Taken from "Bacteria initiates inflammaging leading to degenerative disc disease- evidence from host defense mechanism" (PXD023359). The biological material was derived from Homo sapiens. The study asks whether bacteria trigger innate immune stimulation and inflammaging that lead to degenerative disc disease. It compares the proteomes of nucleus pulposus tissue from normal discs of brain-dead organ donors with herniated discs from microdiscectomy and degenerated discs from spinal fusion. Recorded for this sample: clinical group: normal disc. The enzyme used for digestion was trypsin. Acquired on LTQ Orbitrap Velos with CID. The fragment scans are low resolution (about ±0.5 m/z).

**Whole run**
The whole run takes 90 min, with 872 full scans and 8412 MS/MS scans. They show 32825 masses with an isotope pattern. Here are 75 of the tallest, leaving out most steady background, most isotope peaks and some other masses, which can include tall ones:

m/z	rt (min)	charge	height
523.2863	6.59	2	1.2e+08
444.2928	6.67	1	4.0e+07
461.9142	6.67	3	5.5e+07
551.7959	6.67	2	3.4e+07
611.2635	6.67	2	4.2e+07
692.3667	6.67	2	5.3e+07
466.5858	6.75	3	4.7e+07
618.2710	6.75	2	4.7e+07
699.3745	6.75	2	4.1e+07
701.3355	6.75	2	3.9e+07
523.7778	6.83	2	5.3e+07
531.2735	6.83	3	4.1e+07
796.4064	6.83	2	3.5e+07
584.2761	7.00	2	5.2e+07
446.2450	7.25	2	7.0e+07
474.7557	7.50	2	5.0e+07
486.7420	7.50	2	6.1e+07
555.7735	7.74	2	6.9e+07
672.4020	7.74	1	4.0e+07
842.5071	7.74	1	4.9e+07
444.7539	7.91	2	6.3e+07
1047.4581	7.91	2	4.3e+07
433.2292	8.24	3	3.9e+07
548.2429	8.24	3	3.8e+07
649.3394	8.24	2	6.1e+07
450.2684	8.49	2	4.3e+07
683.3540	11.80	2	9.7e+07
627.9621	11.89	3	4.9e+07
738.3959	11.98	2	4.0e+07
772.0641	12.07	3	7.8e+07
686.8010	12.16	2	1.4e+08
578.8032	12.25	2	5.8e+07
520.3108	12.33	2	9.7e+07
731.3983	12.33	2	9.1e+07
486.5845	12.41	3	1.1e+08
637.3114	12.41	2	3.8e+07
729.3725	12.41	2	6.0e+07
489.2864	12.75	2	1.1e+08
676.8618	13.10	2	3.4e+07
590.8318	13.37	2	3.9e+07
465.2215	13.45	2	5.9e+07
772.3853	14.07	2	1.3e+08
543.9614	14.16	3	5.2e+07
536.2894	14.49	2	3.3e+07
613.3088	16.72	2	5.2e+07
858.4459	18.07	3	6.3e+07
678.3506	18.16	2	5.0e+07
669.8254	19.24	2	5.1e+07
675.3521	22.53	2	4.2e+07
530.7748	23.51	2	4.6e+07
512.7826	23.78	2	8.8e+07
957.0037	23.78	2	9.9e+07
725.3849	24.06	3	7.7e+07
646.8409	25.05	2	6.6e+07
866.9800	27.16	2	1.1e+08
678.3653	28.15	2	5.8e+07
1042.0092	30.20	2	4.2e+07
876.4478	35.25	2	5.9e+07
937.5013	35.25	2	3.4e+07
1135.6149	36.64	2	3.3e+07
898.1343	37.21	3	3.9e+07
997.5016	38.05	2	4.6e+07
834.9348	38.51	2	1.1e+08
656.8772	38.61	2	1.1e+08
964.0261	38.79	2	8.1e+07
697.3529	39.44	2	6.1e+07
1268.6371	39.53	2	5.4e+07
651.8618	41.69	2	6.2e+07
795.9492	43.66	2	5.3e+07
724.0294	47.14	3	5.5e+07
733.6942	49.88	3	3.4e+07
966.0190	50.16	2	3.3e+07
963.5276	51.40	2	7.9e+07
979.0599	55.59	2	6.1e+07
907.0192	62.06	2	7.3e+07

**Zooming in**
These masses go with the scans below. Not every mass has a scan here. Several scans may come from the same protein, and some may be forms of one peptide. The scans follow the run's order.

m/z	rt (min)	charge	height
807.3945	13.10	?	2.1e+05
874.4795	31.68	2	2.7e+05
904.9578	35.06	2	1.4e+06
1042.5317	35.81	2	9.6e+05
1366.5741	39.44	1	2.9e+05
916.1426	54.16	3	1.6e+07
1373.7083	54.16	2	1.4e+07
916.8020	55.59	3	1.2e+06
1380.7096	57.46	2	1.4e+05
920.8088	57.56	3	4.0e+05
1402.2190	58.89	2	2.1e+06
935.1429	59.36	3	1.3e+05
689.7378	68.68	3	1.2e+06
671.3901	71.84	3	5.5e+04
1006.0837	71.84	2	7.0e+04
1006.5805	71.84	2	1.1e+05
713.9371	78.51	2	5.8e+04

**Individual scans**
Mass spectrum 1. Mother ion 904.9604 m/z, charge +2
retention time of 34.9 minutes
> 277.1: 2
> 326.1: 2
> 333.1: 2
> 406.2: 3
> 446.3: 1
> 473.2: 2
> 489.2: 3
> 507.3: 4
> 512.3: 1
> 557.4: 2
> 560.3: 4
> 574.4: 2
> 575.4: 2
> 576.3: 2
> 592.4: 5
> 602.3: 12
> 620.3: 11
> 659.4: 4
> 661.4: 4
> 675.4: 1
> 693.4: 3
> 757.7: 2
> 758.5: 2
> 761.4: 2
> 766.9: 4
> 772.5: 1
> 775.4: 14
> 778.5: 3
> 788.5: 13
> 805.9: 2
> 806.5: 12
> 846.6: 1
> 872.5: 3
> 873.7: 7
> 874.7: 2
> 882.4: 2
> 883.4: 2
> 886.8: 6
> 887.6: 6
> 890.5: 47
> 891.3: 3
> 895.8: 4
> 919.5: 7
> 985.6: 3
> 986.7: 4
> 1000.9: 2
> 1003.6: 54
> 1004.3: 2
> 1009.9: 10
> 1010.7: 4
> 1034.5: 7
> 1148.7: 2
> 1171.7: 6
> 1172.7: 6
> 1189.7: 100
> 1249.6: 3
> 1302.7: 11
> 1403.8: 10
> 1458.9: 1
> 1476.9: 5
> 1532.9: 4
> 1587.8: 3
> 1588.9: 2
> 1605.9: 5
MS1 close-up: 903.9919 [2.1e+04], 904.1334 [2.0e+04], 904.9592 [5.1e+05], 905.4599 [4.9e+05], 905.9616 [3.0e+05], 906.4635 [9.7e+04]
Peaks accounted for:
333.1,y2 +E[+57.0215]K
446.3,y3 +L
560.3,y4 +N
661.4,y5 +T
775.4,y6 +N
890.5,y7 +D
1003.6,y8 +L
1189.7,y9 +W
1302.7,y10 +L
1403.8,y11 +T
1532.9,y12 +E
766.9,y12 2+
406.2,b3 +YLE
507.3,b4 +T
620.3,b5 +L
806.5,b6 +W
919.5,b7 +L
1034.5,b8 +D
1148.7,b9 +N
1249.6,b10 +T
1476.9,b12 +NL
872.5,y7-H2O
985.6,y8-H2O
1171.7,y9-H2O
1172.7,y9-NH3
693.4,y11-H2O 2+
489.2,b4-H2O
602.3,b5-H2O
788.5,b6-H2O
592.4,a5
778.5,a6
891.3,y7 M+1
Proposed sequence: YLETLWLDNTNLE[+57.0215]K [possible, 50%]; YLETLWLDNTNLEK[+57.0215] [unlikely, 25%]
Positional isomers that this scan does not fully resolve.
From: Chondroadherin (CHAD, O15335), if the peptide is right

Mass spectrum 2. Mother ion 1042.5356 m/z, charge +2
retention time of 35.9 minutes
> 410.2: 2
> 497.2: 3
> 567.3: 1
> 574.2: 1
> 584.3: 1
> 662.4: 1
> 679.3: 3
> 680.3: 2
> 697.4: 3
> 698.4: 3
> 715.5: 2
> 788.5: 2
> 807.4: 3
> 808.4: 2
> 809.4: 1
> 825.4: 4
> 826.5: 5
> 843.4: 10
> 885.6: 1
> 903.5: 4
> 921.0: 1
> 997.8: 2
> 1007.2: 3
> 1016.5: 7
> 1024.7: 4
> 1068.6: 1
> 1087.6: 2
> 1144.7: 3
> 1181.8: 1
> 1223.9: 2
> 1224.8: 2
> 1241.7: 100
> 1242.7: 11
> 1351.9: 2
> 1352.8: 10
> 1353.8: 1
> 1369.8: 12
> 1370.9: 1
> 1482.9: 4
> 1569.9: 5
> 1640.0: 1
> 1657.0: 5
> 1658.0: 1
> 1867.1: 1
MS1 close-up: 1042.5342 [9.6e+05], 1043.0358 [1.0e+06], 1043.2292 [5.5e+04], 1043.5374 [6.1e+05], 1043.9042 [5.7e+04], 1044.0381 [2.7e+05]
Peaks accounted for:
788.5,y7
903.5,y8 +D
1016.5,y9 +L
1087.6,y10 +A
1144.7,y11 +G
1241.7,y12 +P
1369.8,y13 +Q
1569.9,y15 +SL
1657.0,y16 +S
715.5,b7
843.4,b8 +Q
997.8,b10 +PG
1068.6,b11 +A
1181.8,b12 +L
1867.1,b18
1351.9,y13-H2O
1352.8,y13-NH3
497.2,b5-H2O
697.4,b7-H2O
825.4,b8-H2O
826.5,b8-NH3
1242.7,y12 M+1
1353.8,y13-NH3 M+1
1370.9,y13 M+1
1658.0,y16 M+1
Proposed sequence: ENALSSLQPGALDDVENLAK [confident, 99%]
From: Chondroadherin (CHAD, O15335)

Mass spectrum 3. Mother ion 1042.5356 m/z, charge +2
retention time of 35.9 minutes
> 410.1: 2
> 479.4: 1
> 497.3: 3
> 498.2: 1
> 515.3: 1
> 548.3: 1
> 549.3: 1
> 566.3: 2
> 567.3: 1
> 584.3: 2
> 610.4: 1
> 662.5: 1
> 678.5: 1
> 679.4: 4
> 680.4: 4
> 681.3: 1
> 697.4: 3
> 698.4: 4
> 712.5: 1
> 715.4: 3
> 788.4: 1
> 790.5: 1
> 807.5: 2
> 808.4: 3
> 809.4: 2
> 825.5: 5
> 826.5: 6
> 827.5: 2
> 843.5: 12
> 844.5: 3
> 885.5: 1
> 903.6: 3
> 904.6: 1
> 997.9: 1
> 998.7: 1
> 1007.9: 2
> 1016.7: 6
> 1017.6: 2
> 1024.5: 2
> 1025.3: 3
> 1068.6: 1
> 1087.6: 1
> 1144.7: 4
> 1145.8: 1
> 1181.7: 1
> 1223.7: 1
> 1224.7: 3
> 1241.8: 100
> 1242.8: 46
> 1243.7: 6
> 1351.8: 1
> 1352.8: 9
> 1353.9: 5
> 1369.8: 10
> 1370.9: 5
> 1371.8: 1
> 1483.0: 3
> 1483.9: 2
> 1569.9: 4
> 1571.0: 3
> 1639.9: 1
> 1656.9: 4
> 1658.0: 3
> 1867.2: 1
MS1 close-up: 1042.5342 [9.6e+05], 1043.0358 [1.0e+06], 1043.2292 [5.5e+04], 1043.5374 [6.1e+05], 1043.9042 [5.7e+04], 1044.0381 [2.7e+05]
Same precursor as scan 2 and at about the same time. Shared peaks include scan 2's b12, y8, y9, y11, y12, y13, y15 and y16.
Peaks accounted for:
903.6,y8
1016.7,y9 +L
1144.7,y11 +GA
1241.8,y12 +P
1369.8,y13 +Q
1483.0,y14 +L
1569.9,y15 +S
1656.9,y16 +S
715.4,b7
843.5,b8 +Q
1068.6,b11 +PGA
1181.7,b12 +L
1224.7,y12-NH3
1352.8,y13-NH3
497.3,b5-H2O
697.4,b7-H2O
698.4,b7-NH3
825.5,b8-H2O
826.5,b8-NH3
498.2,b5-H2O M+1
827.5,b8-NH3 M+1
844.5,b8 M+1
904.6,y8 M+1
1017.6,y9 M+1
1145.8,y11 M+1
1242.8,y12 M+1
1353.9,y13-NH3 M+1
1370.9,y13 M+1
1483.9,y14 M+1
1571.0,y15 M+1
1658.0,y16 M+1
Proposed sequence: ENALSSLQPGALDDVENLAK [confident, 99%]
From: Chondroadherin (CHAD, O15335)

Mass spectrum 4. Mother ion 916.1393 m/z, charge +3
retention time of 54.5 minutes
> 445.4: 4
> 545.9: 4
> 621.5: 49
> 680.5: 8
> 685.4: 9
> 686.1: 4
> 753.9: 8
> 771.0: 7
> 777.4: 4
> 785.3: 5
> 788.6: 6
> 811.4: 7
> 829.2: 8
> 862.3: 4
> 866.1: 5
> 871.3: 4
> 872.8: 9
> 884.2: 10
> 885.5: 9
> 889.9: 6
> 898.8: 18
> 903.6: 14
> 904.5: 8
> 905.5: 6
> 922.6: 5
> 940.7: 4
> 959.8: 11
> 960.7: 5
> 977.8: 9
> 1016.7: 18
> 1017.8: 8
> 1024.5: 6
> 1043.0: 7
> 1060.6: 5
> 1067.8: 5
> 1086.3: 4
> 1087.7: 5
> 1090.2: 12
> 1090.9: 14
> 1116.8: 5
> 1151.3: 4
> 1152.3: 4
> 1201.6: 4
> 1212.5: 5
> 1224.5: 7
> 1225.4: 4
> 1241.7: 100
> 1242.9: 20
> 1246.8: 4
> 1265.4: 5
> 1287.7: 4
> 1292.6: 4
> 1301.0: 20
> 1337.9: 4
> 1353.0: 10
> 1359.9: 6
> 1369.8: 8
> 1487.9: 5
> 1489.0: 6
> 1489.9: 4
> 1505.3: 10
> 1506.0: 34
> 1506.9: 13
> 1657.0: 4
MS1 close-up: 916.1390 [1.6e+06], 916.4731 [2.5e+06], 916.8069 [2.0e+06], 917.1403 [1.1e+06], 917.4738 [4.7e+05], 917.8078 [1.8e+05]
Against scan 2, the neutral mass is about 662.34 Da heavier. The peaks in common include scan 2's y7, y8, y9, y10, y12, y13 and y16. Moved by the same mass: that scan's b8 to 1506.0 (b13 here).
Peaks accounted for:
788.6,y7
903.6,y8 +D
1016.7,y9 +L
1087.7,y10 +A
1241.7,y12 +PG
621.5,y12 2+
1369.8,y13 +Q
685.4,y13 2+
1657.0,y16 +SSL
829.2,y16 2+
1043.0,y20 2+
1086.3,y21 2+ +S
1224.5,y23 2+ +YL
977.8,b8
1090.9,b9 +L
1506.0,b13
866.1,b16 2+ +PGA
922.6,b17 2+ +L
1265.4,b23 2+
1301.0,b24 2+ +A
959.8,b8-H2O
1246.8,b11-H2O
1359.9,b12-H2O
680.5,b12-H2O 2+
1487.9,b13-H2O
885.5,y17 2+ or y8-H2O
904.5,y8 M+1
1017.8,y9 M+1
1242.9,y12 M+1
1506.9,b13 M+1
Proposed sequence: WLYLSENALSSLQPGALDDVENLAK [confident, 99%]
From: Chondroadherin (CHAD, O15335)

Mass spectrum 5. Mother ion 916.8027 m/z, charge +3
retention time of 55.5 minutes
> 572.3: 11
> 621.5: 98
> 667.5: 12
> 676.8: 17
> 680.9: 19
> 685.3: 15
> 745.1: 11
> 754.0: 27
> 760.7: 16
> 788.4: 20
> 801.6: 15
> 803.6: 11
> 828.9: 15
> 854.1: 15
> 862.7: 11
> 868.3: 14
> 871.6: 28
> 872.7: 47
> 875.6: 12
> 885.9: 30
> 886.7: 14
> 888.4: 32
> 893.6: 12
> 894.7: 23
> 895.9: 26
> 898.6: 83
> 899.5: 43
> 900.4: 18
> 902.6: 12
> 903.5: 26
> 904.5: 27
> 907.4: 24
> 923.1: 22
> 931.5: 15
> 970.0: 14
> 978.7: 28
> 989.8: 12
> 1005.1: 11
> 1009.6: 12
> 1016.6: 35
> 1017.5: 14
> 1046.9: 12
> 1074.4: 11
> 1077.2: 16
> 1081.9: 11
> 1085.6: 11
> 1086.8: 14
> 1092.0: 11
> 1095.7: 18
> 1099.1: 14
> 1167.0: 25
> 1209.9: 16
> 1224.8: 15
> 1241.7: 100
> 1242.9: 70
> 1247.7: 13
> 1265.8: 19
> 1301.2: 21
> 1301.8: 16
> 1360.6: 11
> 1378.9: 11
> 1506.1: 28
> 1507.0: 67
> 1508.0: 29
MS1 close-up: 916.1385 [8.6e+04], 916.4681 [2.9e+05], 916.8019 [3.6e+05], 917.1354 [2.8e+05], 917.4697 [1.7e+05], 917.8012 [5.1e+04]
Peaks accounted for:
788.4,y7
903.5,y8 +D
1016.6,y9 +L
1241.7,y12 +PGA
621.5,y12 2+
828.9,y16 2+
885.9,y17 2+ +L
1086.8,y21 2+
1224.8,y23 2+ +YL
907.4,b7
1378.9,b12
1507.0,b13 +Q
754.0,b13 2+
923.1,b17 2+
1301.2,b24 2+
1247.7,b11-H2O
745.1,b13-H2O 2+
978.7,y19 2+ or b8
1265.8,b11 or b23 2+
1017.5,y9 M+1
1242.9,y12 M+1
1508.0,b13 M+1
Proposed sequence: WLYLSEN[+0.9840]ALSSLQPGALDDVENLAK picked at isotope +1 [probable, 90%]
From: Chondroadherin (CHAD, O15335)

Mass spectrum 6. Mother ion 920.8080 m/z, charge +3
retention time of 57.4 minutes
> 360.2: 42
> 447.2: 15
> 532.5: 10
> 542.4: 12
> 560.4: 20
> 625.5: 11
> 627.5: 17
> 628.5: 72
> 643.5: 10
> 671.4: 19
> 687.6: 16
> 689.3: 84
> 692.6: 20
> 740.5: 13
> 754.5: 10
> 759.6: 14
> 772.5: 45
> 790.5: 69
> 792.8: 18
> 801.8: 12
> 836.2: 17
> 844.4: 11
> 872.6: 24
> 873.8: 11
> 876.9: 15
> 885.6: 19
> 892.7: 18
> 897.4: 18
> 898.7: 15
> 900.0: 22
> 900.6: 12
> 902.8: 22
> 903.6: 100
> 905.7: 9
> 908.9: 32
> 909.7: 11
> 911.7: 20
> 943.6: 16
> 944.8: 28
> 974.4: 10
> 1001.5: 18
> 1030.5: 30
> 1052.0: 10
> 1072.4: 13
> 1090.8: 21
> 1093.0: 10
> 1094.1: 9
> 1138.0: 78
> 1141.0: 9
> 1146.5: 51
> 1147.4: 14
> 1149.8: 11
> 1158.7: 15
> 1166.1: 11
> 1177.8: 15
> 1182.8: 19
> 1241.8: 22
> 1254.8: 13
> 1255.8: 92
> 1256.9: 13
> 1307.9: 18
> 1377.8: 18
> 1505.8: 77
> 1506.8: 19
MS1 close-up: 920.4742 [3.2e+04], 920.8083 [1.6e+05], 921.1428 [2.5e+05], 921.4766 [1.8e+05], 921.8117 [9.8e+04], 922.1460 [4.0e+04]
Peaks accounted for: no assignments
Proposed sequence: not identified

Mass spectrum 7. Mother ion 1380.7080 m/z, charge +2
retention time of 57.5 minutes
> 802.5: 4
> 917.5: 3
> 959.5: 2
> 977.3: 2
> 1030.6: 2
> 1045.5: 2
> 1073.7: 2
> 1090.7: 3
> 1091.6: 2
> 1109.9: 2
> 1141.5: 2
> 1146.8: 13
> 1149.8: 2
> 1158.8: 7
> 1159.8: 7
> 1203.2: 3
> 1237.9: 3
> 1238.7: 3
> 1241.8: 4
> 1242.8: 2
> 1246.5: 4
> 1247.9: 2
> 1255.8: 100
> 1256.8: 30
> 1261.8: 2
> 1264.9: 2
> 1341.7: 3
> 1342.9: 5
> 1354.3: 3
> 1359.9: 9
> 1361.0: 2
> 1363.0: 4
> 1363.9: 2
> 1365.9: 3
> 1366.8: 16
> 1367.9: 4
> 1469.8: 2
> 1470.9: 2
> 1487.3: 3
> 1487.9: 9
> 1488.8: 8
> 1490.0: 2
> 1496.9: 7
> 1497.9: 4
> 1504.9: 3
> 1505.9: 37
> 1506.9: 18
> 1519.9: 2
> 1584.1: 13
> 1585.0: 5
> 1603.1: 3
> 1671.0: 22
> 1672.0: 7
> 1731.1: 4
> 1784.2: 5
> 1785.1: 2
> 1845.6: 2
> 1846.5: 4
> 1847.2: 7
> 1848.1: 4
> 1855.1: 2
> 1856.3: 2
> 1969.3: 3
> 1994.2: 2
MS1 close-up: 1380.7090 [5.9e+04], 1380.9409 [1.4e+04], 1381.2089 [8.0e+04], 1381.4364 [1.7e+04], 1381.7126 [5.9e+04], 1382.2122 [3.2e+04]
Compared with scan 4, the neutral mass is about 14.01 Da heavier. Shared peaks include scan 4's b9 and b13. Shifted by that mass: that scan's y7 to 802.5, y8 to 917.5, y9 to 1030.6, y12 to 1255.8, y16 to 1671.0.
Peaks accounted for:
802.5,y7
917.5,y8 +D
1030.6,y9 +L
1158.8,y11 +GA
1255.8,y12 +P
1496.9,y14 +LQ
1584.1,y15 +S
1671.0,y16 +S
1784.2,y17 +L
1855.1,y18 +A
1969.3,y19 +N
1090.7,b9
1505.9,b13
1731.1,b16 +PGA
1365.9,y13-H2O
1366.8,y13-NH3
959.5,b8-H2O
1073.7,b9-NH3
1359.9,b12-H2O
1487.9,b13-H2O
1091.6,b9 M+1
1256.8,y12 M+1
1361.0,b12-H2O M+1
1367.9,y13-NH3 M+1
1497.9,y14 M+1
1506.9,b13 M+1
1672.0,y16 M+1
1785.1,y17 M+1
1856.3,y18 M+1
Proposed sequence: WLYLSENALSSLQPGALDDVE[+14.0157]NLAK [likely, 65%]; WLYLSENALSSLQPGALDD[+14.0157]VENLAK [unlikely, 15%]
Positional isomers that this scan does not fully resolve.
From: Chondroadherin (CHAD, O15335), if the peptide is right

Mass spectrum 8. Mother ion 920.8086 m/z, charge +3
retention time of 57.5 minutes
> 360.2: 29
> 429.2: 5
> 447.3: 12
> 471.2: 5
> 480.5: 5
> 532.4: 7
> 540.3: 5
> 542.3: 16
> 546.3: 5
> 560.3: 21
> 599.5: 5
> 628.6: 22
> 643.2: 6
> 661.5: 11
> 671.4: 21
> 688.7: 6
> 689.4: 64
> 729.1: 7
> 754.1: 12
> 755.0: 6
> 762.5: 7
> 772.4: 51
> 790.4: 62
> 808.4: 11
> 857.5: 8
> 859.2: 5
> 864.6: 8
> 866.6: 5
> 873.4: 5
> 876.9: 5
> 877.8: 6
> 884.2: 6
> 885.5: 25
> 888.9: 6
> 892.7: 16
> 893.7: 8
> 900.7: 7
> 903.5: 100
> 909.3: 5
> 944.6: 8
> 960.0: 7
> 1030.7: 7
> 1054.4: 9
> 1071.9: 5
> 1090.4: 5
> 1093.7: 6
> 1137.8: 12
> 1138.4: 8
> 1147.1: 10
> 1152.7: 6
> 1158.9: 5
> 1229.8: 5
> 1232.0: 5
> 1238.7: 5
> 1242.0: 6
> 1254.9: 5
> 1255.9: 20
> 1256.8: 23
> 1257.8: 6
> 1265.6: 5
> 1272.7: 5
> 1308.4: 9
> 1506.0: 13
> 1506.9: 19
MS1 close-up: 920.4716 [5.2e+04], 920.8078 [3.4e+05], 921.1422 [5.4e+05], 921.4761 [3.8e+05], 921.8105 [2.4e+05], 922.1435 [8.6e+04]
Peaks accounted for: no assignments
Proposed sequence: none found

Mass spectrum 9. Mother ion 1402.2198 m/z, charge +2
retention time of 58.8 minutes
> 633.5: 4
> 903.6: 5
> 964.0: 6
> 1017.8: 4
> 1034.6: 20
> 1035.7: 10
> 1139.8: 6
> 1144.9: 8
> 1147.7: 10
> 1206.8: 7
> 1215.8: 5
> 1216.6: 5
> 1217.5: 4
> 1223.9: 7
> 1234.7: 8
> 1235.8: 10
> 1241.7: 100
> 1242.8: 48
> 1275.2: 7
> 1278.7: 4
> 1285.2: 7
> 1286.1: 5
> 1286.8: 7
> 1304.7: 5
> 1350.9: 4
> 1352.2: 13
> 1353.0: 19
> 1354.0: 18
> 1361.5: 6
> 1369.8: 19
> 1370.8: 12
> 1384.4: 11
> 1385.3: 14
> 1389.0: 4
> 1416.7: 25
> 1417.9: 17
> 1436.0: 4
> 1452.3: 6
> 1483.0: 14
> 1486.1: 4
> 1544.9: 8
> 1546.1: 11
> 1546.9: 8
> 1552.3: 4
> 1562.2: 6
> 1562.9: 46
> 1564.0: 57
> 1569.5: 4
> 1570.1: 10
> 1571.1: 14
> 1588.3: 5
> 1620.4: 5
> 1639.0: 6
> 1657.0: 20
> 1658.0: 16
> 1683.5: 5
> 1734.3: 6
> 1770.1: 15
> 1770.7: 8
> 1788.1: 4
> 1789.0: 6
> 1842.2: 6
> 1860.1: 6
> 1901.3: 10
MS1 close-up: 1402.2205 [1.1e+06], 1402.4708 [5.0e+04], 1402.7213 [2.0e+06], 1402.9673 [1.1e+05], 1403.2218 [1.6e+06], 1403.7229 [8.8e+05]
Peaks accounted for:
903.6,y8
1144.9,y11 +GAL
1241.7,y12 +P
1369.8,y13 +Q
1483.0,y14 +L
1570.1,y15 +S
1657.0,y16 +S
1770.1,y17 +L
633.5,b4
1034.6,b8
1147.7,b9 +L
1234.7,b10 +S
1562.9,b13 +SLQ
1788.1,b16 +PGA
1901.3,b17 +L
1639.0,y16-H2O
1304.7,b11-NH3
1417.9,b12-NH3
1544.9,b13-H2O
1206.8,a10
1035.7,b8 M+1
1242.8,y12 M+1
1370.8,y13 M+1
1658.0,y16 M+1
Proposed sequence: [+57.0215]-WLYLSENALSSLQPGALDDVENLAK [unlikely, 35%]
From: Chondroadherin (CHAD, O15335), if the peptide is right

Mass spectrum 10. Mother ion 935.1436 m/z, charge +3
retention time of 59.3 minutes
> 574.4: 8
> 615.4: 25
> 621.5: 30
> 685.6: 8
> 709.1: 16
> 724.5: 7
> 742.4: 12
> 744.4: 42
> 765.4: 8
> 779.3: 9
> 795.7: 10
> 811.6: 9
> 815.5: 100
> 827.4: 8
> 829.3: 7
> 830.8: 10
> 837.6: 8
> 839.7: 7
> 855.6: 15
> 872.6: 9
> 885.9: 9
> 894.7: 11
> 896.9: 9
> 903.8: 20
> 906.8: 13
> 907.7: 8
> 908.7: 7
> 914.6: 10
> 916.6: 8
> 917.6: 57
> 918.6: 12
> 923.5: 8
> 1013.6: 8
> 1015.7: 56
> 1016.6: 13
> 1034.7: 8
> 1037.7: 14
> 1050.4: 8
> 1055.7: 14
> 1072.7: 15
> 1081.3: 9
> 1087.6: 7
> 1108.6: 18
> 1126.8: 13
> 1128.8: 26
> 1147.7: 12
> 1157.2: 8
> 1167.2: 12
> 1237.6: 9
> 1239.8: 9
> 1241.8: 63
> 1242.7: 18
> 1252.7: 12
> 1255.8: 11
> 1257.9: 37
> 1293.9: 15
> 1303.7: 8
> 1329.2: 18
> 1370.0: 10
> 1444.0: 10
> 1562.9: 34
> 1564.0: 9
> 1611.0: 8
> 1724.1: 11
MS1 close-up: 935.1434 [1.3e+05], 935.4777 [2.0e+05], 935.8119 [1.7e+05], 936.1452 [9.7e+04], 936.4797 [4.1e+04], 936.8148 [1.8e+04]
Peaks accounted for:
574.4,y5
903.8,y8 +DDV
1087.6,y10 +AL
1241.8,y12 +PG
621.5,y12 2+
685.6,y13 2+ +Q
742.4,y14 2+ +L
829.3,y16 2+ +SS
1034.7,b8
1147.7,b9 +L
1562.9,b13
830.8,b14 2+ +P
894.7,b16 2+ +GA
1293.9,b23 2+
1329.2,b24 2+ +A
615.4,b4-H2O
1303.7,b11-H2O
709.1,b12-H2O 2+
885.9,y17 2+ or b16-H2O 2+
1242.7,y12 M+1
1564.0,b13 M+1
Proposed sequence: [+57.0215]-WLYLSENALSSLQPGALDDVENLAK [possible, 40%]
From: Chondroadherin (CHAD, O15335), if the peptide is right

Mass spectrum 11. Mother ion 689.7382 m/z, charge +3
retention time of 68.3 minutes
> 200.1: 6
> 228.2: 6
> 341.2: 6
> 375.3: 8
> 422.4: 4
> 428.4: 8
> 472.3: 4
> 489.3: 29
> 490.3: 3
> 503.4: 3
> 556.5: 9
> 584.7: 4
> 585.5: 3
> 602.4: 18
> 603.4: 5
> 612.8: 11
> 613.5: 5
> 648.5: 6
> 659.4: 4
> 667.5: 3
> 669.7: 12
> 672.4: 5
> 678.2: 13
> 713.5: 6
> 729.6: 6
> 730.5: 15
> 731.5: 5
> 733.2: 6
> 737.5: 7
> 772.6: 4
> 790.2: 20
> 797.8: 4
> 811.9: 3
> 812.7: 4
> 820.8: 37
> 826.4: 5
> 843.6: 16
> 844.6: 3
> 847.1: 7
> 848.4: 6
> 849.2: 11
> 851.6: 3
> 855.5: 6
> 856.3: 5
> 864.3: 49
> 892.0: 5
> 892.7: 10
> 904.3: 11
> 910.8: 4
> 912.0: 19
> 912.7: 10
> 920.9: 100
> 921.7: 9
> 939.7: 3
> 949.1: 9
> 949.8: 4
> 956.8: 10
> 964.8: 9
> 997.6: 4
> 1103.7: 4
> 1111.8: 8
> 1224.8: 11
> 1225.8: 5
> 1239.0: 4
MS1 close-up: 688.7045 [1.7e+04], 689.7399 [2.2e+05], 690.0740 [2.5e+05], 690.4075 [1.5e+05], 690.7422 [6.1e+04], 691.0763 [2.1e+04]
Peaks accounted for:
375.3,y3 +NNK
489.3,y4 +N
602.4,y5 +L
730.5,y6 +Q
843.6,y7 +L
422.4,y7 2+
956.8,y8 +I
1103.7,y9 +F
820.8,y14 2+
864.3,y15 2+ +S
920.9,y16 2+ +L
228.2,b2 +[+57.0215]-GL
341.2,b3 +L
428.4,b4 +S
737.5,b7 +PLV
851.6,b8 +N
964.8,b9 +L
1111.8,b10 +F
556.5,b10 2+
1224.8,b11 +I
612.8,b11 2+
669.7,b12 2+ +L
790.2,b14 2+ +QL
847.1,b15 2+ +N
904.3,b16 2+ +N
472.3,y4-NH3
939.7,y8-NH3
200.1,a2
490.3,y4 M+1
603.4,y5 M+1
731.5,y6 M+1
844.6,y7 M+1
1225.8,b11 M+1
Proposed sequence: [+57.0215]-GLLSPLVNLFILQLNNNK [possible, 60%]
From: Chondroadherin (CHAD, O15335), if the peptide is right

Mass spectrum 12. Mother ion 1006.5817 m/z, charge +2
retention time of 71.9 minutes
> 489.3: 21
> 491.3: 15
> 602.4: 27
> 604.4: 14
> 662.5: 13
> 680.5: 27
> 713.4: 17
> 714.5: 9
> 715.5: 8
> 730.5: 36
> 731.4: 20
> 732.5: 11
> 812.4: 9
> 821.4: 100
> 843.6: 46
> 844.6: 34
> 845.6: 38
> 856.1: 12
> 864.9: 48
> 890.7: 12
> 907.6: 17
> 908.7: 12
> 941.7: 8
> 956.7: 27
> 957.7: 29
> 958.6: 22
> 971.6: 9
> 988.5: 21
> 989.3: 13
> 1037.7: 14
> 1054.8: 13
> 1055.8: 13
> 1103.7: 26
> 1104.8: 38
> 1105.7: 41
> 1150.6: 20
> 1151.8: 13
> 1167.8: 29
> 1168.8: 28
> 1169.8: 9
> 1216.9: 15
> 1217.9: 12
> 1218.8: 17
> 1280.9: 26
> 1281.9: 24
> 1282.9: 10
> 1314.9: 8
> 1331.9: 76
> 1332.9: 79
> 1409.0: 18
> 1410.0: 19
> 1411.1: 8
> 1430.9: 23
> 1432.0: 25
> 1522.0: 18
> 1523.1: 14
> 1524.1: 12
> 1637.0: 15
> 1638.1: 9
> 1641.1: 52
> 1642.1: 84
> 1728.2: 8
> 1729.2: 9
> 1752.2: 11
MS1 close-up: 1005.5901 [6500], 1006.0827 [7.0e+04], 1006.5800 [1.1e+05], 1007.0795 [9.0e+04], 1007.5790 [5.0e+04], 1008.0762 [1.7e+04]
Peaks accounted for:
491.3,y4
604.4,y5 +L
732.5,y6 +Q
845.6,y7 +L
958.6,y8 +I
1105.7,y9 +F
1218.8,y10 +L
1332.9,y11 +N
1432.0,y12 +V
1642.1,y14 +PL
821.4,y14 2+
680.5,b7
907.6,b9 +NL
1054.8,b10 +F
1167.8,b11 +I
1280.9,b12 +L
1409.0,b13 +Q
1522.0,b14 +L
1637.0,b15 +N[+0.9840]
1752.2,b16 +N[+0.9840]
662.5,b7-H2O
890.7,b9-NH3
1037.7,b10-NH3
908.7,b9 M+1
1281.9,b12 M+1
1410.0,b13 M+1
1523.1,b14 M+1
1638.1,b15 M+1
Proposed sequence: GLLSPLVNLFILQLN[+0.9840]N[+0.9840]NK [possible, 55%]; GLLSPLVNLFILQLN[+0.9840]NN[+0.9840]K [unlikely, 25%]; GLLSPLVNLFILQLNN[+0.9840]N[+0.9840]K [unlikely, 5%]; GLLSPLVN[+0.9840]LFILQ[+0.9840]LNNNK [unlikely, 5%]
Positional isomers that this scan does not fully resolve.
From: Chondroadherin (CHAD, O15335)

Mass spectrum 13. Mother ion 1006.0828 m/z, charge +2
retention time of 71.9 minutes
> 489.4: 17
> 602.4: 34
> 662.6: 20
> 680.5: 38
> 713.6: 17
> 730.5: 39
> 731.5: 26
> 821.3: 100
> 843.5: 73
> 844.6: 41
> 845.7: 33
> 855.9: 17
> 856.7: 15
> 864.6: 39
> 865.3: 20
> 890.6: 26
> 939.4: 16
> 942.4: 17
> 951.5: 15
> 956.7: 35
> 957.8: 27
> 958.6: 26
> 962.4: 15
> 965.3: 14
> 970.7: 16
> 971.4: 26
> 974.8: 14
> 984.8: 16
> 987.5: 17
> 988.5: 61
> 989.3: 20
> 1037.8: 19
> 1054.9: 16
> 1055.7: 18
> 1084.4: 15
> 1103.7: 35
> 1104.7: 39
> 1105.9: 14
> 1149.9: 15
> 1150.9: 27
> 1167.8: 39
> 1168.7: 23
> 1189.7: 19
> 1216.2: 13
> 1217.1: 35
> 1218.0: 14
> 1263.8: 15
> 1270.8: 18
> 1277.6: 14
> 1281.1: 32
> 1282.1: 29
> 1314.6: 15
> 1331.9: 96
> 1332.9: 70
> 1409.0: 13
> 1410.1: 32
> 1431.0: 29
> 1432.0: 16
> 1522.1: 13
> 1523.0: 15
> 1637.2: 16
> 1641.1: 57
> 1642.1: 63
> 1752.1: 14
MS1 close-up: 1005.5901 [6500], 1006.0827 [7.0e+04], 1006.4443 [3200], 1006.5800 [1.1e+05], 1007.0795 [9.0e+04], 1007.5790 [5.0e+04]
Peaks accounted for:
489.4,y4
602.4,y5 +L
730.5,y6 +Q
843.5,y7 +L
956.7,y8 +I
1103.7,y9 +F
1217.1,y10 +L
1331.9,y11 +N[+0.9840]
1431.0,y12 +V
1641.1,y14 +PL
821.3,y14 2+
864.6,y15 2+ +S
680.5,b7
1055.7,b10 +N[+0.9840]LF
1410.1,b13 +ILQ
1523.0,b14 +L
1637.2,b15 +N
713.6,y6-NH3
662.6,b7-H2O
890.6,b9-H2O
1037.8,b10-H2O
1150.9,b11-H2O
1263.8,b12-H2O
844.6,y7 M+1
957.8,y8 M+1
1218.0,y10 M+1
1332.9,y11 M+1
1432.0,y12 M+1
1642.1,y14 M+1
Proposed sequence: GLLSPLVN[+0.9840]LFILQLNNNK [likely, 80%]; GLLSPLVNLFILQ[+0.9840]LNNNK [unlikely, 10%]
Positional isomers that this scan does not fully resolve.
From: Chondroadherin (CHAD, O15335)

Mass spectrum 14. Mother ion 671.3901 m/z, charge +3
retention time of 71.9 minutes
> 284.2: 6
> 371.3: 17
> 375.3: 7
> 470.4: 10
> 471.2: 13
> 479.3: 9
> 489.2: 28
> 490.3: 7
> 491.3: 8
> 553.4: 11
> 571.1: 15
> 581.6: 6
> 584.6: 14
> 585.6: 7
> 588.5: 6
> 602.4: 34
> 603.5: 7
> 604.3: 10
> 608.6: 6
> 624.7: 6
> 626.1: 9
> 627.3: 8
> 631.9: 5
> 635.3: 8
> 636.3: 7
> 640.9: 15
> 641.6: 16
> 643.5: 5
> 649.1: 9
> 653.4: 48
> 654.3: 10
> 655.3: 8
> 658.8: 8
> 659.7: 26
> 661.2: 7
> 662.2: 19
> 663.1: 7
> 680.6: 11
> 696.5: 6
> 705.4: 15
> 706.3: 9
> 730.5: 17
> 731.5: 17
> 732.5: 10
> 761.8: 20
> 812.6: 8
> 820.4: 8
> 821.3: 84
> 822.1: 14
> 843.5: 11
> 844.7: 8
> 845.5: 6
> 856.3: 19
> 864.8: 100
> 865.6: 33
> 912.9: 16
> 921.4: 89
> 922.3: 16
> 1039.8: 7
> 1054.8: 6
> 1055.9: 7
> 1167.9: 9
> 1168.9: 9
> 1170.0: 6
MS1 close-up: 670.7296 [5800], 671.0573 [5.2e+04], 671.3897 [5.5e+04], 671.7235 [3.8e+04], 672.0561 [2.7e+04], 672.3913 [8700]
Peaks accounted for:
375.3,y3 +NNK
489.2,y4 +N
602.4,y5 +L
731.5,y6 +Q[+0.9840]
821.3,y14 2+
864.8,y15 2+ +S
921.4,y16 2+ +L
284.2,b3 +GLL
371.3,b4 +S
581.6,b6 +PL
680.6,b7 +V
1054.8,b10 +NLF
1167.9,b11 +I
584.6,b11 2+
640.9,b12 2+ +L
471.2,y4-H2O
696.5,b13-H2O 2+
490.3,y4 M+1
603.5,y5 M+1
732.5,y6 M+1
Proposed sequence: GLLSPLVNLFILQ[+0.9840]LNNNK picked at isotope +1 [likely, 70%]
From: Chondroadherin (CHAD, O15335), if the peptide is right

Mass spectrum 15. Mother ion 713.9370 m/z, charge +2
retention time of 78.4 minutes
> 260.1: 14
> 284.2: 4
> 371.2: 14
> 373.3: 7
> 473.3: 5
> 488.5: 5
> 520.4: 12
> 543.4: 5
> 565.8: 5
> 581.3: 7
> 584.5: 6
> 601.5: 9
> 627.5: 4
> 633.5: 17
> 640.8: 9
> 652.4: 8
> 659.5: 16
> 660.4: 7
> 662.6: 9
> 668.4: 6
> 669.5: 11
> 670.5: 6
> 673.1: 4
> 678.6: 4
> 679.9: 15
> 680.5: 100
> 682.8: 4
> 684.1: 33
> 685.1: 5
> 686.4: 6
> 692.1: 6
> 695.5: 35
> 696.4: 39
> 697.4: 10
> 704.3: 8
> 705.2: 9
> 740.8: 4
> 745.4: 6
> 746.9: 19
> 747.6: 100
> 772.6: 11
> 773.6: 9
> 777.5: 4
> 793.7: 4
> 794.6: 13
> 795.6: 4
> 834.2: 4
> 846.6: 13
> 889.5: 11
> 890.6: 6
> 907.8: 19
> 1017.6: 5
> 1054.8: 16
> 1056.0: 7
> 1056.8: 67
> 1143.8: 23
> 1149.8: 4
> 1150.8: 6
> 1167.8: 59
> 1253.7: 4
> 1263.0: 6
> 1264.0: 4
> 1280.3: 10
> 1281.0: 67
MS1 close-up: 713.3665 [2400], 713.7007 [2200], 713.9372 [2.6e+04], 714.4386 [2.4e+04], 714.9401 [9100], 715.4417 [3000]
Peaks accounted for:
260.1,y2 +LQ
373.3,y3 +I
520.4,y4 +F
633.5,y5 +L
747.6,y6 +N
846.6,y7 +V
1056.8,y9 +PL
1143.8,y10 +S
284.2,b3 +GLL
371.2,b4 +S
581.3,b6 +PL
680.5,b7 +V
794.6,b8 +N
907.8,b9 +L
1054.8,b10 +F
1167.8,b11 +I
1281.0,b12 +L
662.6,b7-H2O
777.5,b8-NH3
1149.8,b11-H2O
1150.8,b11-NH3
1263.0,b12-H2O
705.2,precursor-H2O 2+
795.6,b8 M+1
1056.0,b10 M+1
Proposed sequence: GLLSPLVNLFILQ [confident, 99%]
From: Chondroadherin (CHAD, O15335)

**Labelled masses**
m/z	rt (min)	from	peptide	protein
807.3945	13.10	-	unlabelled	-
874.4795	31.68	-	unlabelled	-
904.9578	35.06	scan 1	YLETLWLDNTNLE[+57.0215]K (only a guess)	CHAD, if the peptide is right
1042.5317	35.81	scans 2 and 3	ENALSSLQPGALDDVENLAK	CHAD
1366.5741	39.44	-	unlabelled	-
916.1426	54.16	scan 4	WLYLSENALSSLQPGALDDVENLAK	CHAD
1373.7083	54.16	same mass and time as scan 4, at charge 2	WLYLSENALSSLQPGALDDVENLAK	CHAD
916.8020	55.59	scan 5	WLYLSEN[+0.9840]ALSSLQPGALDDVENLAK picked at isotope +1	CHAD
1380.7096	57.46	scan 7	WLYLSENALSSLQPGALDDVE[+14.0157]NLAK (uncertain)	CHAD, if the peptide is right
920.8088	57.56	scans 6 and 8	unlabelled	-
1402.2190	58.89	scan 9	[+57.0215]-WLYLSENALSSLQPGALDDVENLAK (only a guess)	CHAD, if the peptide is right
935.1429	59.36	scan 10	[+57.0215]-WLYLSENALSSLQPGALDDVENLAK (only a guess)	CHAD, if the peptide is right
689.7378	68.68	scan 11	[+57.0215]-GLLSPLVNLFILQLNNNK (uncertain)	CHAD, if the peptide is right
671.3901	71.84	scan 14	GLLSPLVNLFILQ[+0.9840]LNNNK picked at isotope +1 (uncertain)	CHAD, if the peptide is right
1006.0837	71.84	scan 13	GLLSPLVN[+0.9840]LFILQLNNNK (site uncertain)	CHAD
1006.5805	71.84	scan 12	GLLSPLVNLFILQLN[+0.9840]N[+0.9840]NK (site uncertain)	CHAD
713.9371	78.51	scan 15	GLLSPLVNLFILQ	CHAD

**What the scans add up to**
- Scans 2, 3, 4, 5, 12, 13 and 15: 4 peptides of Chondroadherin (CHAD, O15335). These scans cover residues 141-158 and 175-199 of its 359 residues. Scans 1, 7, 9, 10, 11 and 14 may belong here too.